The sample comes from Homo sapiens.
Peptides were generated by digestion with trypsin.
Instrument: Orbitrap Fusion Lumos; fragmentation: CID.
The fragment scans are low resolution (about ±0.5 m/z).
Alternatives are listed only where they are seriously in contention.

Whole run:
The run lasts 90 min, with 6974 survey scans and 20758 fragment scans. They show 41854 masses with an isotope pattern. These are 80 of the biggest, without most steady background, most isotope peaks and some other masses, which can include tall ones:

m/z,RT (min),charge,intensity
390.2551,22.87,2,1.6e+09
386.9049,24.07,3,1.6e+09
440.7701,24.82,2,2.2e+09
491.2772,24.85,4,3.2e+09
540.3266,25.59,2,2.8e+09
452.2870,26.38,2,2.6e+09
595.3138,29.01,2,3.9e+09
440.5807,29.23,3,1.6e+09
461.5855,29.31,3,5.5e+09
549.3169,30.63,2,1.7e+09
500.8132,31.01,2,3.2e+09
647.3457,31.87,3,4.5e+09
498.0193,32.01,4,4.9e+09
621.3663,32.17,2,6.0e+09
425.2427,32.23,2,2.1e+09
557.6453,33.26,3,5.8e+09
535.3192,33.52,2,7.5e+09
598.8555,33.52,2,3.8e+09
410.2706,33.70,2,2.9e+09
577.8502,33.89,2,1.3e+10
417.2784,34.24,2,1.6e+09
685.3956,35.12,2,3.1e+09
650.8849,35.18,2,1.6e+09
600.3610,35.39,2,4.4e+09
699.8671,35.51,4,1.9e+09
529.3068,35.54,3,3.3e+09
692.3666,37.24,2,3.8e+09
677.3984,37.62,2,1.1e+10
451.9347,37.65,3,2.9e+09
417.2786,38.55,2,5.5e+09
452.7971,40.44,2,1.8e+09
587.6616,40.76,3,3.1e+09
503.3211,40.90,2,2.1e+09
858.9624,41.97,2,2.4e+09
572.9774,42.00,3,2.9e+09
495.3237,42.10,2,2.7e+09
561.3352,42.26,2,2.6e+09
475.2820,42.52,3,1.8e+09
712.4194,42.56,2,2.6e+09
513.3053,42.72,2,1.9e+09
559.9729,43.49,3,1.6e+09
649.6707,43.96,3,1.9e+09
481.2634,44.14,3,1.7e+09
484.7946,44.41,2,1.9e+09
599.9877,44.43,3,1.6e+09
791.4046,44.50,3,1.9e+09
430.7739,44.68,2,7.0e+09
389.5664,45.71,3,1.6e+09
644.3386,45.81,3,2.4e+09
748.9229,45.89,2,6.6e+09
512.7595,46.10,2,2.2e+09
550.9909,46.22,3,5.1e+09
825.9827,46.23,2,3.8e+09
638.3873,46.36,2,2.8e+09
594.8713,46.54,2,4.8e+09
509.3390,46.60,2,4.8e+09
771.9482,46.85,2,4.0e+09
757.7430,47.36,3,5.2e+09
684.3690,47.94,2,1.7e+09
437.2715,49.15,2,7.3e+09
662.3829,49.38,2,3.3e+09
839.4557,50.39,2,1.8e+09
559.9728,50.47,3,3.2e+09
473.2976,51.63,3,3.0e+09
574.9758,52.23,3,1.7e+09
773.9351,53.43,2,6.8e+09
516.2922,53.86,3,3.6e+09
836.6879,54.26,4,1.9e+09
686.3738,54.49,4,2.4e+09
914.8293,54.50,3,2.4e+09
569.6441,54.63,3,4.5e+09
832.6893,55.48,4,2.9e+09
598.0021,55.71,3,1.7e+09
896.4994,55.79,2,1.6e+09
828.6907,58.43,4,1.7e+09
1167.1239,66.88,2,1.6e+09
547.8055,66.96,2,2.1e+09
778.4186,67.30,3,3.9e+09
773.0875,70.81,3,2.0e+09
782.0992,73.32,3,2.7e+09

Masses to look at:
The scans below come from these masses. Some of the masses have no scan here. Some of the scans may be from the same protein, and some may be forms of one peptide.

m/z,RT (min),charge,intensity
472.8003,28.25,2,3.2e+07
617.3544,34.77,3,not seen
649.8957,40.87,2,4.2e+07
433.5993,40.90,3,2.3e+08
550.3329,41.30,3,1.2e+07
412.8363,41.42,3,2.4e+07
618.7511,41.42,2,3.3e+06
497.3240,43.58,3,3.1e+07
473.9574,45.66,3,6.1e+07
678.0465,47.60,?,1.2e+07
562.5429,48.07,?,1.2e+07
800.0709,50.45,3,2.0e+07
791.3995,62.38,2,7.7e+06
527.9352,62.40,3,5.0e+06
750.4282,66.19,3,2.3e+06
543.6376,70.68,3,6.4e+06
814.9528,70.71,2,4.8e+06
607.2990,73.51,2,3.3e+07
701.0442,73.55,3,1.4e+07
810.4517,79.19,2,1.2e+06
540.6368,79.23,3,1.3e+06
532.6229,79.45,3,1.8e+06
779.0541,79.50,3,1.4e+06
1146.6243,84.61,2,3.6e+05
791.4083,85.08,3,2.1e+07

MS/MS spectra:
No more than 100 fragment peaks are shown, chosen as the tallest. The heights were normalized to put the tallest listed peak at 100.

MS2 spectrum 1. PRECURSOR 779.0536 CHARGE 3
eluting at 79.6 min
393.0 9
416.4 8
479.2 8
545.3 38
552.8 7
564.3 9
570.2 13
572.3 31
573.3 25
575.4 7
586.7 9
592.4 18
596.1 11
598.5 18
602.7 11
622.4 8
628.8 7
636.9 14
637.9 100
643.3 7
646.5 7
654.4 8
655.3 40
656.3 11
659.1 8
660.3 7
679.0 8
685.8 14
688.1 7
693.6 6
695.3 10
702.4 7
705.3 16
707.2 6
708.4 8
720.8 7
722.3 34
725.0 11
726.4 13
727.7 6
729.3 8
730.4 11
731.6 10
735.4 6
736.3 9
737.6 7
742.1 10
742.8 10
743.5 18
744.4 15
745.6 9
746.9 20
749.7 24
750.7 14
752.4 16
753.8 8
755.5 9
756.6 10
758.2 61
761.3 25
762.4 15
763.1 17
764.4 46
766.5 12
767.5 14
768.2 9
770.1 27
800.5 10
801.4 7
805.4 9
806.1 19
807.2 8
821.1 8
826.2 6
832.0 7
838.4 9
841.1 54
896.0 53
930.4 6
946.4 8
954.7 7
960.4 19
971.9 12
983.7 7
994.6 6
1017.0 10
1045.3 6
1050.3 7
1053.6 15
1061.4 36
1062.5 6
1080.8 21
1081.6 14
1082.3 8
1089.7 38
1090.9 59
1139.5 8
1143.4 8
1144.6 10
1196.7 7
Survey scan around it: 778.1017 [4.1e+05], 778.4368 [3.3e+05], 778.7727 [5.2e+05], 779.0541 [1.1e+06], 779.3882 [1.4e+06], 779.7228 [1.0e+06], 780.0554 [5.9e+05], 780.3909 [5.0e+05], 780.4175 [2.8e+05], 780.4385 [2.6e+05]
Peaks accounted for: y3 416.4 | y4 545.3 | y7(2+) 552.8 | y8(2+) 602.7 | y9(2+) 637.9 | y5-17 643.3 | b3 655.3 | b3 13C 656.3 | y10(2+) 695.3 | b4-18 708.4 | b4 726.4 | y12(2+) 805.4 | b11(2+) 838.4 | y13(2+) 841.1 | b12(2+) 896.0 | b6 946.4 | b13(2+) 960.4 | y15(2+) 971.9 | b14(2+) 1017.0 | b7 1061.4 | b7 13C 1062.5
Possible sequences: {"[+229.1629]-YFDAC[+45.9877]ADAVSK[+229.1629]DELQR": "99%"}
Source protein: Ceramide transfer protein (CERT1, Q9Y5P4)

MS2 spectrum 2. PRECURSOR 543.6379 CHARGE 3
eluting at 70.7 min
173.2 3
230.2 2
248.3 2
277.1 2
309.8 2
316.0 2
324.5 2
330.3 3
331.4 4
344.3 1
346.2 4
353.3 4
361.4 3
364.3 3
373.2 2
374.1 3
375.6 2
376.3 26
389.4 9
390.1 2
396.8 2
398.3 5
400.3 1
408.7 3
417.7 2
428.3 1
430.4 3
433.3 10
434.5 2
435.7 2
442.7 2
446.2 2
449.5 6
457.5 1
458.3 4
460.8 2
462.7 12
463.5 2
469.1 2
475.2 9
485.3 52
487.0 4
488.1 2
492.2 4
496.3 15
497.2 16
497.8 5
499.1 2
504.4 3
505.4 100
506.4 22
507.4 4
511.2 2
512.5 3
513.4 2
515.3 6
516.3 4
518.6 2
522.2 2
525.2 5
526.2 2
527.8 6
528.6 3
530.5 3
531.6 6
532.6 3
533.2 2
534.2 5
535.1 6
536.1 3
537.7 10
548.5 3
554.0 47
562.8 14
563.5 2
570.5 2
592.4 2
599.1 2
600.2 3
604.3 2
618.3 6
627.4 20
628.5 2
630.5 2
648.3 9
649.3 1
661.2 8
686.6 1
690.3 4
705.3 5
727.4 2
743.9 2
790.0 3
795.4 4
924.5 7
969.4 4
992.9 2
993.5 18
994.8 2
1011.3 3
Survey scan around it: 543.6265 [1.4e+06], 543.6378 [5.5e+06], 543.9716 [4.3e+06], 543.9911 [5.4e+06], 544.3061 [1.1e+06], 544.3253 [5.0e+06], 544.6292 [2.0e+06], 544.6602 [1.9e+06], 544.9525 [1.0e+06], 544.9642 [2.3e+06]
Peaks accounted for: y1 376.3 | b5-18(2+) 389.4 | b6(2+) 462.7 | b7-18(2+) 497.2 | y2 505.4 | prec-18(3+) 537.7 | b8-18(2+) 554.0 | b8(2+) 562.8 | b9(2+) 627.4 | b4 648.3 | b4 13C 649.3 | y4 705.3 | b5 795.4 | b6 924.5 | b7-18 993.5
Possible sequences: {"[+229.1629]-GM[+15.9949]ITFESIEK[+229.1629]": "99%"}
Source protein: Plasminogen receptor (KT) (PLGRKT, Q9HBL7)

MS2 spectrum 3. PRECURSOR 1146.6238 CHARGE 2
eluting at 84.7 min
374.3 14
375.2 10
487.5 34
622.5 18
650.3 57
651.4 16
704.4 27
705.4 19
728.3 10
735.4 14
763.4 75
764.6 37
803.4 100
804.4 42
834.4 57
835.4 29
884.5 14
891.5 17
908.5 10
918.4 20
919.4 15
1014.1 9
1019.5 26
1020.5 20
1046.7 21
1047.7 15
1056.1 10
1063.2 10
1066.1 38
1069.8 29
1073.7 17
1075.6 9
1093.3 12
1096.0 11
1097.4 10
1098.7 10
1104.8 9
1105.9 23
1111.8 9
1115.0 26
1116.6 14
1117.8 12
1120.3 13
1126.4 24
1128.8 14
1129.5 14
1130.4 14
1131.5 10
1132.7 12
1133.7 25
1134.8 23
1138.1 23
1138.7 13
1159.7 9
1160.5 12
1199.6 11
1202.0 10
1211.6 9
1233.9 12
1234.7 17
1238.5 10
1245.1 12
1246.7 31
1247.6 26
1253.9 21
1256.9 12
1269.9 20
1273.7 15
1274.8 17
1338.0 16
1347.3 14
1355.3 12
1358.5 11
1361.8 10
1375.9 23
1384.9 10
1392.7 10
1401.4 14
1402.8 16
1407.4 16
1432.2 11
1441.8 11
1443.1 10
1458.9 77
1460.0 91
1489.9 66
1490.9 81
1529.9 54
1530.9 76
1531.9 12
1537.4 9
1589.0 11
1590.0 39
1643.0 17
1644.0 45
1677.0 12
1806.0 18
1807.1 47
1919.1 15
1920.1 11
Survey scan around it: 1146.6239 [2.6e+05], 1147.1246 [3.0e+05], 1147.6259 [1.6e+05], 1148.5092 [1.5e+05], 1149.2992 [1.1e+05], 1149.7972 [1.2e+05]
Peaks accounted for: b2 374.3 | b3 487.5 | a4 622.5 | b4 650.3 | b4 13C 651.4 | y6 704.4 | a5 735.4 | b5 763.4 | b5 13C 764.6 | y7 803.4 | y7 13C 804.4 | b6 834.4 | b6 13C 835.4 | b7 891.5 | y8 918.4 | y8 13C 919.4 | b8 1019.5 | b8 13C 1020.5 | y9 1046.7 | y9 13C 1047.7 | b9-17 1116.6 | b9 1133.7 | b9 13C 1134.8 | y10 1159.7 | b10 1246.7 | b10 13C 1247.6 | y11 1273.7 | y13 1458.9 | b12 1489.9 | y14 1529.9 | b13 1589.0 | y15 1643.0 | y16 1806.0 | y17 1919.1 | y17 13C 1920.1
Possible sequences: {"[+229.1629]-GSIYLAGQNIQDVSLESLR": "99%"}
Source protein: Iron-sulfur clusters transporter ABCB7, mitochondrial (ABCB7, O75027)

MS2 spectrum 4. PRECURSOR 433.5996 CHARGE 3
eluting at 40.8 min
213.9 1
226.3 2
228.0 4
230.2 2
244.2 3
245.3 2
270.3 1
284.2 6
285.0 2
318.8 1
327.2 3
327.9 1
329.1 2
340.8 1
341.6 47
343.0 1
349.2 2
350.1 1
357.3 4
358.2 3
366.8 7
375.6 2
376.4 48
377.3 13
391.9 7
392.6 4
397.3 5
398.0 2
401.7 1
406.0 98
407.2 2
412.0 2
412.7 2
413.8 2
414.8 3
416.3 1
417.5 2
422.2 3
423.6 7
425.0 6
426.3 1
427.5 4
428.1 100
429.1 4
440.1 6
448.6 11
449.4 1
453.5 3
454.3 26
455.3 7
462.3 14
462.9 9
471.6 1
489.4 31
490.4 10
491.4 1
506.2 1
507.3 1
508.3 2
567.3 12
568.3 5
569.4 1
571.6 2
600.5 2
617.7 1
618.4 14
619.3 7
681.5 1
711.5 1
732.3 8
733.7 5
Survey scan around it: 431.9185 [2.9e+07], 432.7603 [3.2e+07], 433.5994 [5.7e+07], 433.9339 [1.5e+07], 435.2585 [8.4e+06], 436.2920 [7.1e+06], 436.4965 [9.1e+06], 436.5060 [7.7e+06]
Peaks accounted for: b3(2+) 284.2 | b4(2+) 341.6 | y4(2+) 366.8 | y1 376.4 | y1 13C 377.3 | b5(2+) 406.0 | b2 454.3 | b2 13C 455.3 | b6(2+) 462.3 | y2 489.4 | y2 13C 490.4 | b3 567.3 | b3 13C 568.3 | y3-18 600.5 | y3 618.4 | y3 13C 619.3 | y4 732.3
Possible sequences: {"[+229.1629]-SHLNEIK[+229.1629]": "99%"}
Source protein: Mast cell carboxypeptidase A (CPA3, P15088)

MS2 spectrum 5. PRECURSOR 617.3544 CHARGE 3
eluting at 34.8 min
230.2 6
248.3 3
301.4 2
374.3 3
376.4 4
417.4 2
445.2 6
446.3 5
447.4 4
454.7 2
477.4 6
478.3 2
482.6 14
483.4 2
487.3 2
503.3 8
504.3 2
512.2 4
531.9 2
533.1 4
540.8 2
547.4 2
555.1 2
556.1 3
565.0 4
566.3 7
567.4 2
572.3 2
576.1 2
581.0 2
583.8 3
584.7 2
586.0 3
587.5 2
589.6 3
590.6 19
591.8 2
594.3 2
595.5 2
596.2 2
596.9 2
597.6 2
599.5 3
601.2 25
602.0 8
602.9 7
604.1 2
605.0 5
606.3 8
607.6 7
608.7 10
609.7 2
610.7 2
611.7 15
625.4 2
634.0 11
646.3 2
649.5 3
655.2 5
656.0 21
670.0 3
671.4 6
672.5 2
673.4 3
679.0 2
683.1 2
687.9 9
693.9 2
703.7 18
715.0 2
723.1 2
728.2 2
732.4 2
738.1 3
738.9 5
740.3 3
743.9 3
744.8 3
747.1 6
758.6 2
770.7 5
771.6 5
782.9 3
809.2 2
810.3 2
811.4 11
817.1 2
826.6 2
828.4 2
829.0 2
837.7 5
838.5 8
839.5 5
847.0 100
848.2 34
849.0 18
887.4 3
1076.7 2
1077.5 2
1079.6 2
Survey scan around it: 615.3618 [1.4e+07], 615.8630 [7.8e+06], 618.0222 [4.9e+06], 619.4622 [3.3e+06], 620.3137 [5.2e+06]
Peaks accounted for: b2 374.3 | y1 376.4 | a3 417.4 | b3 445.2 | y2 477.4 | y2 13C 478.3 | y4(2+) 482.6 | y6(2+) 590.6 | y3 606.3 | prec-18(3+) 611.7 | b5 671.4 | b5 13C 672.5 | y8(2+) 703.7 | b7 887.4
Possible sequences: {"[+229.1629]-GSAPESEK[+229.1629]ETK[+229.1629]": "99%"}
Source protein: Mast cell carboxypeptidase A (CPA3, P15088)

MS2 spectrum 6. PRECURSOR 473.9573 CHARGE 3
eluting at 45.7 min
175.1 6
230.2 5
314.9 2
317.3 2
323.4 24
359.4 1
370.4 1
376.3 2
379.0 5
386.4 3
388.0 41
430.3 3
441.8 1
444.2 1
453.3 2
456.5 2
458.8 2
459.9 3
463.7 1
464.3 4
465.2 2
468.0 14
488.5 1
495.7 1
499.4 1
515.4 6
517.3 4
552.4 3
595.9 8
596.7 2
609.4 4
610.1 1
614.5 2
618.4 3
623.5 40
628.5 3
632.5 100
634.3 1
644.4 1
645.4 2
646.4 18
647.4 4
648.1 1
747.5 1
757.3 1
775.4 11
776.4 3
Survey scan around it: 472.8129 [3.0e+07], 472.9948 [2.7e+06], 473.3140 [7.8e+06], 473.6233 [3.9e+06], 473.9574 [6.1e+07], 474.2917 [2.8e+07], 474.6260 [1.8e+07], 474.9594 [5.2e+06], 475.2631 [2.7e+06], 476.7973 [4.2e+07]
Peaks accounted for: y1 175.1 | y3(2+) 323.4 | y4(2+) 388.0 | b2 430.3 | prec-18(3+) 468.0 | y2-17 515.4 | b3 517.3 | y7(2+) 552.4 | b7(2+) 623.5 | b4 646.4 | b4 13C 647.4 | b5 775.4 | b5 13C 776.4
Possible sequences: {"[+229.1629]-SLSEEIK[+229.1629]R": "99%"}
Source protein: Desmoplakin (DSP, P15924)

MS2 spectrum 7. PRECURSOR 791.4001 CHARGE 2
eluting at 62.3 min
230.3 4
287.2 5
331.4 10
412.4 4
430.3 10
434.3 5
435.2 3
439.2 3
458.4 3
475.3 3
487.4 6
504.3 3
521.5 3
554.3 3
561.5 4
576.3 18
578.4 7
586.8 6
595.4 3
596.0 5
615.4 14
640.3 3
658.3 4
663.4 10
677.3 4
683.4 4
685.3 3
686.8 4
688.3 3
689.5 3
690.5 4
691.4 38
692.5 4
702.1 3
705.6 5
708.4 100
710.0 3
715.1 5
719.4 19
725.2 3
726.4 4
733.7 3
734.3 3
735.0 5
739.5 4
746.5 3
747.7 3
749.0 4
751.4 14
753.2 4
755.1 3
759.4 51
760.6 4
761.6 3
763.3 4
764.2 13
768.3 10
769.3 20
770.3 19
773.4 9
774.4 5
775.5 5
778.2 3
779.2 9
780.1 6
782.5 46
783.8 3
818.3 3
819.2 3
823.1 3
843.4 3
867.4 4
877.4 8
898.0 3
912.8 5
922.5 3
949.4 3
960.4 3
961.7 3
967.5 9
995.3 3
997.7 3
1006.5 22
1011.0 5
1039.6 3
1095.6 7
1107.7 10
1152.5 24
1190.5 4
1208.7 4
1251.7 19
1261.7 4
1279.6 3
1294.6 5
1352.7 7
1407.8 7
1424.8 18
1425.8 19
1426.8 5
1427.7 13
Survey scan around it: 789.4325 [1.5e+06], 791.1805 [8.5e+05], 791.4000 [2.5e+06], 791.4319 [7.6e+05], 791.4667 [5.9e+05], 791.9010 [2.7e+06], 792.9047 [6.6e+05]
Peaks accounted for: b1 331.4 | b2-18 412.4 | b2 430.3 | y4 475.3 | b3 487.4 | y5 576.3 | b4 615.4 | b5-18 746.5 | b5 764.2 | prec-18(2+) 782.5 | b6 877.4 | y8-18 949.4 | y8 967.5 | b7 1006.5 | y9 1095.6 | b8 1107.7 | y10 1152.5 | b9-18 1190.5 | b9 1208.7 | y11 1251.7 | b10 1279.6 | b11 1407.8
Possible sequences: {"[+229.1629]-TVGQC[+45.9877]LETTAQR": "99%"}
Source protein: Medium-chain acyl-CoA ligase ACSF2, mitochondrial (ACSF2, Q96CM8)

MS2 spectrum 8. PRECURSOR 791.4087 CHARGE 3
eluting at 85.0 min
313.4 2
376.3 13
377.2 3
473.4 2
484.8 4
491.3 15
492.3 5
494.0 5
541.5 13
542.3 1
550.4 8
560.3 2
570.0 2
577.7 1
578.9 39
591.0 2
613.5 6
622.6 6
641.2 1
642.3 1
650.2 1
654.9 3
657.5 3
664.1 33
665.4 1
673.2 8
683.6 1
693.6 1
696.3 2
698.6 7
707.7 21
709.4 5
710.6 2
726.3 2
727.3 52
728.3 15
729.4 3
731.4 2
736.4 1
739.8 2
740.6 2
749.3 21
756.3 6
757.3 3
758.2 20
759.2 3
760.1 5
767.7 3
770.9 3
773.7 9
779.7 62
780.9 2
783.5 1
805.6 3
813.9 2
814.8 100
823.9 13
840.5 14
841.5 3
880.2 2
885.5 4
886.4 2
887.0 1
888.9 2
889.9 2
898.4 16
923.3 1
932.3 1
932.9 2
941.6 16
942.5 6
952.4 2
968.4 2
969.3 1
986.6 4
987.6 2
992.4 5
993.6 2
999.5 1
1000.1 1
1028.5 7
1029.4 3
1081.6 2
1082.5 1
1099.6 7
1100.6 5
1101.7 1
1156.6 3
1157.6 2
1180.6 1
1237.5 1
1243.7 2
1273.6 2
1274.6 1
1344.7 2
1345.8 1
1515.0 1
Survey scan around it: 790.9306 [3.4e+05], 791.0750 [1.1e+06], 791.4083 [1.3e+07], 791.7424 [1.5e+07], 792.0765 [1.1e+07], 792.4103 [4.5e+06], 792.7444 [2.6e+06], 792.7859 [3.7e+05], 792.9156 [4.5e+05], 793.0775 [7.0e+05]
Peaks accounted for: y1 376.3 | y1 13C 377.2 | y2 491.3 | y2 13C 492.3 | b8(2+) 550.4 | y3-18 560.3 | b9(2+) 578.9 | b10(2+) 622.6 | b4 657.5 | b11-18(2+) 664.1 | b12-18(2+) 707.7 | y4-18 709.4 | y4-18 13C 710.6 | y4 727.3 | y4 13C 728.3 | b13-18(2+) 758.2 | b14-18(2+) 814.8 | b14(2+) 823.9 | y5 840.5 | y5 13C 841.5 | b6 885.5 | b6 13C 886.4 | b15(2+) 898.4 | b16(2+) or y6 941.6 | b7 986.6 | b7 13C 987.6 | y7 1028.5 | y7 13C 1029.4 | b8 1099.6 | b8 13C 1100.6 | b9 1156.6 | b9 13C 1157.6 | b10 1243.7 | y10 1273.6 | y10 13C 1274.6 | b11 1344.7 | b11 13C 1345.8
Possible sequences: {"[+229.1629]-NLEAVETLGSTSTIC[+45.9877]SDK[+229.1629]": "99%"}
Source protein: Sodium/potassium-transporting ATPase subunit alpha-1 (ATP1A1, P05023) (or a close relative)

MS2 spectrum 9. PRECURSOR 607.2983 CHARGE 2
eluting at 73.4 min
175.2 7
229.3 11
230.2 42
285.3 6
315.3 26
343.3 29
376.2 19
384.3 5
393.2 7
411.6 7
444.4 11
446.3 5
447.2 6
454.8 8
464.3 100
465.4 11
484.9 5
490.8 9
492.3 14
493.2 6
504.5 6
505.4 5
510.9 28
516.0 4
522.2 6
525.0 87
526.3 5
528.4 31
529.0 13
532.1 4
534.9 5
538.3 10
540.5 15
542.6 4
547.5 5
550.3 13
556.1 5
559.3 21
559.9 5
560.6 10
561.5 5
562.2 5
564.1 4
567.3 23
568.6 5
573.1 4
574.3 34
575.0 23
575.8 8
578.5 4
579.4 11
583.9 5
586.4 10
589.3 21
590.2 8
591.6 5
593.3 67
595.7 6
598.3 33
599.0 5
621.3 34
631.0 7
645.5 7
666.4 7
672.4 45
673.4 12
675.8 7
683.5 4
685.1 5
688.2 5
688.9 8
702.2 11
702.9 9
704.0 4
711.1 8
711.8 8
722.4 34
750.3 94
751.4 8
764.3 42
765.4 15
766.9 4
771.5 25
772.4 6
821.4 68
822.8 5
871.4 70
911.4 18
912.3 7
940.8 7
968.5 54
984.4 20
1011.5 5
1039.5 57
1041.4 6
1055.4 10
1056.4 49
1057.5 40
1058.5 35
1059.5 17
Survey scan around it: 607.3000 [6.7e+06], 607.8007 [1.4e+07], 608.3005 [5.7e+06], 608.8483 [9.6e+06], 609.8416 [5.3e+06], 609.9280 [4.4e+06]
Peaks accounted for: y1 175.2 | a1 315.3 | b1 343.3 | y3-17 376.2 | y3 393.2 | y4-18 446.3 | y4-17 447.2 | y4 464.3 | y4 13C 465.4 | b2 492.3 | b2 13C 493.2 | y5 593.3 | prec-18(2+) 598.3 | b3 621.3 | y6 722.4 | b4 750.3 | b4 13C 751.4 | b5 821.4 | y7 871.4 | b6 968.5 | a7 1011.5 | b7 1039.5
Possible sequences: {"[+229.1629]-IC[+45.9877]EEAFAR": "99%"}
Source protein: 2-oxoglutarate dehydrogenase complex component E1 (OGDH, Q02218)

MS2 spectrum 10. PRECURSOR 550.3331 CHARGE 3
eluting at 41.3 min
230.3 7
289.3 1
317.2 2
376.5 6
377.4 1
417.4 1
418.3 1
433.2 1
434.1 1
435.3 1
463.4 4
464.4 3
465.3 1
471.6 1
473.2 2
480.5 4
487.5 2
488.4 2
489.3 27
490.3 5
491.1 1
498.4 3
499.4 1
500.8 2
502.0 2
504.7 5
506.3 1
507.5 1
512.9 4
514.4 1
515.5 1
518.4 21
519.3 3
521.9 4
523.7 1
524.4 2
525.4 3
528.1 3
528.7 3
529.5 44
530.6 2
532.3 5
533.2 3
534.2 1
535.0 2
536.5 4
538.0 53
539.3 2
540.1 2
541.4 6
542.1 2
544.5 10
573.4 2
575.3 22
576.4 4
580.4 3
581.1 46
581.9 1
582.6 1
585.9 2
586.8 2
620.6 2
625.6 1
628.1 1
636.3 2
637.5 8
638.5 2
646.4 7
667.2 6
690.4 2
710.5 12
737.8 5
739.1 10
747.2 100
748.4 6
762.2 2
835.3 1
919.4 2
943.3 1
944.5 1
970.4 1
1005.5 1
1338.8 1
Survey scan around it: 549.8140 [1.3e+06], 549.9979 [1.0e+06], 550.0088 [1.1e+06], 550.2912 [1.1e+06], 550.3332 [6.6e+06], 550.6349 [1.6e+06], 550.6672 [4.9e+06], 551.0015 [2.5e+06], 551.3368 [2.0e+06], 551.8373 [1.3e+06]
Peaks accounted for: y1 376.5 | y1 13C 377.4 | b5(2+) 480.5 | b3 489.3 | b3 13C 490.3 | b6(2+) 538.0 | prec-18(3+) 544.5 | b7(2+) 573.4 | y3 575.3 | y3 13C 576.4 | y6(2+) 581.1 | b8(2+) 637.5 | y8(2+) 667.2
Possible sequences: {"[+229.1629]-SGDLK[+229.1629]DAQK[+229.1629]": "99%"}
Source protein: Solute carrier family 12 member 6 (SLC12A6, Q9UHW9) (or a close relative)

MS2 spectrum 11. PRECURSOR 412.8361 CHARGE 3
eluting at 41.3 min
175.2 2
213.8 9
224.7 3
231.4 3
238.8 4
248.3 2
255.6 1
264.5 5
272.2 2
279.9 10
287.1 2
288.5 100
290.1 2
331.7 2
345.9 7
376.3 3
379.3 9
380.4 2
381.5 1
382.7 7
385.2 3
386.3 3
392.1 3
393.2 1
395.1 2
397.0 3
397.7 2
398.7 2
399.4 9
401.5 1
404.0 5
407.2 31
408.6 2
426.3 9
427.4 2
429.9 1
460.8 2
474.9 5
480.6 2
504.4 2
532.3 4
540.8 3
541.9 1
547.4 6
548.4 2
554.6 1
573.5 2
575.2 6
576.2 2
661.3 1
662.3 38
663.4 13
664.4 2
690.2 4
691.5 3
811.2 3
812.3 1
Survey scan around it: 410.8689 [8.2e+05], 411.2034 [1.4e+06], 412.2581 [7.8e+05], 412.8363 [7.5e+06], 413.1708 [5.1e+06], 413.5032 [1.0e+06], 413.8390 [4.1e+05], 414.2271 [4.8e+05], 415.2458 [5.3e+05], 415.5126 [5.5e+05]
Peaks accounted for: y3(2+) 213.8 | y4-17(2+) 279.9 | y4(2+) 288.5 | y5(2+) 345.9 | b1 379.3 | b1 13C 380.4 | prec-18(3+) 407.2 | y3 426.3 | y3 13C 427.4 | b6(2+) 474.9 | b3 547.4 | b3 13C 548.4 | y4 575.2 | y4 13C 576.2 | b4 662.3 | b4 13C 663.4 | y5 690.2 | b5 811.2 | b5 13C 812.3
Possible sequences: {"[+229.1629]-C[+45.9877]PADC[+45.9877]HNR": "99%"}
Source protein: Tenascin (TNC, P24821)

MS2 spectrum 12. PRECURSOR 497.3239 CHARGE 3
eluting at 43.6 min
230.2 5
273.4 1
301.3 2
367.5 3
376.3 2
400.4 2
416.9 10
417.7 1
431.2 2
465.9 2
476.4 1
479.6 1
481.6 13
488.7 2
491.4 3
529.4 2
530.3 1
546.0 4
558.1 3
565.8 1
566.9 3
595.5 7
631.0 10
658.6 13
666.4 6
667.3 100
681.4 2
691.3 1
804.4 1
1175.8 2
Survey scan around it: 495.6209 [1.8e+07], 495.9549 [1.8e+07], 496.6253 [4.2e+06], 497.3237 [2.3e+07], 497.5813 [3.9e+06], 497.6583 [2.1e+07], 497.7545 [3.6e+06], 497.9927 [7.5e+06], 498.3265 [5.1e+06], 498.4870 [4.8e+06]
Peaks accounted for: b1 301.3 | y2(2+) 367.5 | y1 376.3 | b2 400.4 | y3(2+) 416.9 | y4(2+) 481.6 | prec-18(3+) 491.4 | b3 529.4 | b3 13C 530.3 | y5(2+) 546.0 | b6(2+) 558.1 | y6(2+) 595.5 | b4 658.6
Possible sequences: {"[+229.1629]-AVEEVK[+229.1629]K[+229.1629]": "99%"}
Source protein: KH domain-containing RNA-binding protein QKI (QKI, Q96PU8)

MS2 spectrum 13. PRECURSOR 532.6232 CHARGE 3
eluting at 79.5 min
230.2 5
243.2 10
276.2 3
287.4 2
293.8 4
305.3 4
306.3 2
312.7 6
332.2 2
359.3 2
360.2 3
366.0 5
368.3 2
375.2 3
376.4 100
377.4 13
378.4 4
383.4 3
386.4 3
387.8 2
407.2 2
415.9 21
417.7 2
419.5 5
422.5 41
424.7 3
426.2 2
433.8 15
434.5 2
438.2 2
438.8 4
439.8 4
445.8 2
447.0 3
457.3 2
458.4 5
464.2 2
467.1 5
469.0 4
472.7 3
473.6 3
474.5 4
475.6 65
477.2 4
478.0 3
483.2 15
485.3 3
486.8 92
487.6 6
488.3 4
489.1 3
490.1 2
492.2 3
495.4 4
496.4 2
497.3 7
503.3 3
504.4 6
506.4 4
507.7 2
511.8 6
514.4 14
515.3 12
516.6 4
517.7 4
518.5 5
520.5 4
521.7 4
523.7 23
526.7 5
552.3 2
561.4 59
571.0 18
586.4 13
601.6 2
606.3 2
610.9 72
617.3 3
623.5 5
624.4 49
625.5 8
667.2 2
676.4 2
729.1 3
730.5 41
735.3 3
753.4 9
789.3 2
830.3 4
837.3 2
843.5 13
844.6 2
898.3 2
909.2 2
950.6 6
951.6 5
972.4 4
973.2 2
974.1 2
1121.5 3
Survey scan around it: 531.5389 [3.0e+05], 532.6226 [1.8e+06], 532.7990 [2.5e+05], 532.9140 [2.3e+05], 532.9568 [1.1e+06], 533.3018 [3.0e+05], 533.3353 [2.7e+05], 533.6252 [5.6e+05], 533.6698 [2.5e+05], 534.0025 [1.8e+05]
Peaks accounted for: y1 376.4 | y1 13C 377.4 | b6(2+) 422.5 | y5(2+) 433.8 | y2-17 458.4 | b7(2+) 486.8 | b8(2+) 561.4 | b9(2+) 610.9 | y3 624.4 | y3 13C 625.5 | b5 730.5 | y4 753.4 | b6 843.5 | b6 13C 844.6 | b8 1121.5
Possible sequences: {"[+229.1629]-DNTGILEC[+45.9877]VK[+229.1629]": "99%"}
Source protein: Mitochondrial outer membrane protein SLC25A46 (SLC25A46, Q96AG3)

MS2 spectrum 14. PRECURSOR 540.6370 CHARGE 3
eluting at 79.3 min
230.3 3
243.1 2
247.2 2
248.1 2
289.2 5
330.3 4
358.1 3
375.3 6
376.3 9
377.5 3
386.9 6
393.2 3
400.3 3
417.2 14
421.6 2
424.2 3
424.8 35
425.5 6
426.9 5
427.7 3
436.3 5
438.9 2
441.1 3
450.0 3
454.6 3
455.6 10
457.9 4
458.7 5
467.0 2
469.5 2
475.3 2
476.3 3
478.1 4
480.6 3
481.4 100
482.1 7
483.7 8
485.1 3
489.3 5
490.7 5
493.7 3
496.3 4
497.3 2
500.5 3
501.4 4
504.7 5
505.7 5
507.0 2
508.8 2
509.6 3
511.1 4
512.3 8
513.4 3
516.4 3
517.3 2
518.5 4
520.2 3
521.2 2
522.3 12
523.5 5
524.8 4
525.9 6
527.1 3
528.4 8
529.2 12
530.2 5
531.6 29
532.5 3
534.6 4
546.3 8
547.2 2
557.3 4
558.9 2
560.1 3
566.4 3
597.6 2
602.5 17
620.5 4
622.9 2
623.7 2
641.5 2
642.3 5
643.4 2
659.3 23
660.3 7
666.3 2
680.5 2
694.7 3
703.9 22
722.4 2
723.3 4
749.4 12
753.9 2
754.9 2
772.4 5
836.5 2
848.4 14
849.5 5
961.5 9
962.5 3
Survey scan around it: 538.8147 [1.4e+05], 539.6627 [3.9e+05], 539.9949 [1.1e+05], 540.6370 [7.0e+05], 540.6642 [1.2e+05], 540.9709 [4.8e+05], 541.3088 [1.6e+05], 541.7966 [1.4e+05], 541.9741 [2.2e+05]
Peaks accounted for: y2 289.2 | y3 417.2 | b6(2+) 424.8 | b7(2+) 481.4 | y4-17 529.2 | y4-17 13C 530.2 | y4 546.3 | y4 13C 547.2 | b9(2+) 602.5 | y5 659.3 | y5 13C 660.3 | b5 749.4 | y6 772.4 | b6 848.4 | b6 13C 849.5 | b7 961.5 | b7 13C 962.5
Possible sequences: {"[+229.1629]-GYAVEVLLEQNR": "99%"}
Source protein: Constitutive coactivator of peroxisome proliferator-activated receptor gamma (FAM120B, Q96EK7)

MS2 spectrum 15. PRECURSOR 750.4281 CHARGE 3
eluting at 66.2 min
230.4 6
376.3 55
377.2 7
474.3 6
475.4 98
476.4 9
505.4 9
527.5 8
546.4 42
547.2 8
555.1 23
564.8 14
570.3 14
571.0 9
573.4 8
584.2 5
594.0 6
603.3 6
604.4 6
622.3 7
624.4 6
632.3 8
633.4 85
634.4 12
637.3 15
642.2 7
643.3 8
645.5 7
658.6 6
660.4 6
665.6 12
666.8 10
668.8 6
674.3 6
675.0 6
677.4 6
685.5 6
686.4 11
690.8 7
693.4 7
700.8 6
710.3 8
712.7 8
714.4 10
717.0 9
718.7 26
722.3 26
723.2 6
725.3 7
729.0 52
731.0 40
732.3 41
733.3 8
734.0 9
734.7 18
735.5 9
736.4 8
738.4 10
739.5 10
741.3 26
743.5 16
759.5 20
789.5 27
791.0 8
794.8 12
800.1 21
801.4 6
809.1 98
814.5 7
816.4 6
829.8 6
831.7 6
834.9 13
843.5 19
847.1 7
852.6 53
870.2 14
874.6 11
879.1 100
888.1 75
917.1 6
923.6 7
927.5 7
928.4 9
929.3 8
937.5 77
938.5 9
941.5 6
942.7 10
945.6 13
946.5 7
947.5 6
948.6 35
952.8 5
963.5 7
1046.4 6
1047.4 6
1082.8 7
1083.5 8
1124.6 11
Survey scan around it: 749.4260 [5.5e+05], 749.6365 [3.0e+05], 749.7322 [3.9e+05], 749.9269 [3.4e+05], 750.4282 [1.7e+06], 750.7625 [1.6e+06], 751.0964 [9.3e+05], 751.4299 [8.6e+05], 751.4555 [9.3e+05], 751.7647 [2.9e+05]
Peaks accounted for: y1 376.3 | y1 13C 377.2 | b5 474.3 | y2 475.4 | y2 13C 476.4 | y3 546.4 | y3 13C 547.2 | b11(2+) 564.8 | y4 633.4 | y4 13C 634.4 | b13-18(2+) 665.6 | y5-18 714.4 | y19(3+) 717.0 | b14(2+) 731.0 | y5 732.3 | y5 13C 733.3 | b7 743.5 | b15(2+) 759.5 | y6 789.5 | b16-18(2+) 800.1 | b16(2+) 809.1 | b17-18(2+) 843.5 | b17(2+) 852.6 | b18-18(2+) 879.1 | b18(2+) 888.1 | y16(2+) 917.1 | b19(2+) 937.5
Possible sequences: {"TTLTGLRPGTEYGIGVSAVK[+229.1629]": "99%"}
Source protein: Tenascin (TNC, P24821)

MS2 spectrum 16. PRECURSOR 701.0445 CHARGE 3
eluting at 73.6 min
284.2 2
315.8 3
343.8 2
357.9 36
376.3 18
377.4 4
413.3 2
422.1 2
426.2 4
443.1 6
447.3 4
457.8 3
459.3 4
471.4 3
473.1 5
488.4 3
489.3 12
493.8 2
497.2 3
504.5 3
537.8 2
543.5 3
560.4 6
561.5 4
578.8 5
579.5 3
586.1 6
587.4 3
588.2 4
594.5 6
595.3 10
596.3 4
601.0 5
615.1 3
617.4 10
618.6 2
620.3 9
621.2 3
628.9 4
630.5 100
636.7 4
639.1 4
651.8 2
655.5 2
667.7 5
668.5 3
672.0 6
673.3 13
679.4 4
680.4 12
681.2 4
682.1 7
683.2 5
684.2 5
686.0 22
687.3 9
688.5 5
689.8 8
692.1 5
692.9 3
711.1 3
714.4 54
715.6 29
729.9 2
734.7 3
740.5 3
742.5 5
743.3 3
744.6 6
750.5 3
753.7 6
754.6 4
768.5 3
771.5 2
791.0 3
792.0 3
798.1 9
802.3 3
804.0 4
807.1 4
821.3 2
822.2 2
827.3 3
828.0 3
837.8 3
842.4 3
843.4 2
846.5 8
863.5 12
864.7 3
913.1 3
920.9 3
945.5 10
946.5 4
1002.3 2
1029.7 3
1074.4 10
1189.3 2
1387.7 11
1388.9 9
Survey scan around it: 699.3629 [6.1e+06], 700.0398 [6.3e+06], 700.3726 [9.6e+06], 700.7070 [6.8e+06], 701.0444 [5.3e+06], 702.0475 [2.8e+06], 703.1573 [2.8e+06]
Peaks accounted for: y5(2+) 357.9 | y1 376.3 | y1 13C 377.4 | y2 489.3 | y3 560.4 | y9(2+) 578.8 | y4 617.4 | y4 13C 618.6 | b3 620.3 | b9(2+) 630.5 | y5 714.4 | y5 13C 715.6 | b13-18(2+) 798.1 | b5 846.5 | b14(2+) or y14-18(2+) 863.5 | b6 945.5 | b6 13C 946.5 | b7 1074.4 | b10 1387.7
Possible sequences: {"[+229.1629]-QIC[+45.9877]PEVENAQPGALK[+229.1629]": "99%"}
Source protein: Medium-chain acyl-CoA ligase ACSF2, mitochondrial (ACSF2, Q96CM8)

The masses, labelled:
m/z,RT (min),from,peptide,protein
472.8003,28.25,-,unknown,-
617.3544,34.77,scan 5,[+229.1629]-GSAPESEK[+229.1629]ETK[+229.1629],CPA3
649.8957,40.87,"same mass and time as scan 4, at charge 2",[+229.1629]-SHLNEIK[+229.1629],CPA3
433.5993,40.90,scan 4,[+229.1629]-SHLNEIK[+229.1629],CPA3
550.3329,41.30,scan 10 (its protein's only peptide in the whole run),[+229.1629]-SGDLK[+229.1629]DAQK[+229.1629],SLC12A6 (or a close relative) (rests on one peptide)
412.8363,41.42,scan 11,[+229.1629]-C[+45.9877]PADC[+45.9877]HNR,TNC
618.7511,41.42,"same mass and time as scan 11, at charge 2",[+229.1629]-C[+45.9877]PADC[+45.9877]HNR,TNC
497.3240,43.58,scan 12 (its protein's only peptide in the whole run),[+229.1629]-AVEEVK[+229.1629]K[+229.1629],QKI (rests on one peptide)
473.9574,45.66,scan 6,[+229.1629]-SLSEEIK[+229.1629]R,DSP
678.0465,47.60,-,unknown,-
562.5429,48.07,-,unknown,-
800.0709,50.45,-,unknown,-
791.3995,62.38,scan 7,[+229.1629]-TVGQC[+45.9877]LETTAQR,ACSF2
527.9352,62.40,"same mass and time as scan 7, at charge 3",[+229.1629]-TVGQC[+45.9877]LETTAQR,ACSF2
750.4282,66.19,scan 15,TTLTGLRPGTEYGIGVSAVK[+229.1629],TNC
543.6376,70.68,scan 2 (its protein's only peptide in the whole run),[+229.1629]-GM[+15.9949]ITFESIEK[+229.1629],PLGRKT (rests on one peptide)
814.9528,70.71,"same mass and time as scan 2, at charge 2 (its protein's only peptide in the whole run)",[+229.1629]-GM[+15.9949]ITFESIEK[+229.1629],PLGRKT (rests on one peptide)
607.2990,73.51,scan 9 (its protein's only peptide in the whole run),[+229.1629]-IC[+45.9877]EEAFAR,OGDH (rests on one peptide)
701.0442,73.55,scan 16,[+229.1629]-QIC[+45.9877]PEVENAQPGALK[+229.1629],ACSF2
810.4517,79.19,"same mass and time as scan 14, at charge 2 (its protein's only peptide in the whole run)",[+229.1629]-GYAVEVLLEQNR,FAM120B (rests on one peptide)
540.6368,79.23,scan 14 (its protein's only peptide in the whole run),[+229.1629]-GYAVEVLLEQNR,FAM120B (rests on one peptide)
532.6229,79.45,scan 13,[+229.1629]-DNTGILEC[+45.9877]VK[+229.1629],SLC25A46
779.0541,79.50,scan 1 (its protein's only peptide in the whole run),[+229.1629]-YFDAC[+45.9877]ADAVSK[+229.1629]DELQR,CERT1 (rests on one peptide)
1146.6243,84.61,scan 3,[+229.1629]-GSIYLAGQNIQDVSLESLR,ABCB7
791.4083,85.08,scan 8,[+229.1629]-NLEAVETLGSTSTIC[+45.9877]SDK[+229.1629],ATP1A1 (or a close relative)

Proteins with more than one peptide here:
- Scans 4 and 5: 2 peptides of Mast cell carboxypeptidase A (CPA3, P15088). These scans cover residues 274-284 and 292-298 of its 417 residues.
- Scans 7 and 16: 2 peptides of Medium-chain acyl-CoA ligase ACSF2, mitochondrial (ACSF2, Q96CM8). These scans cover residues 73-84 and 192-206 of its 615 residues.
- Scans 11 and 15: 2 peptides of Tenascin (TNC, P24821). These scans cover residues 377-384 and 950-969 of its 2201 residues.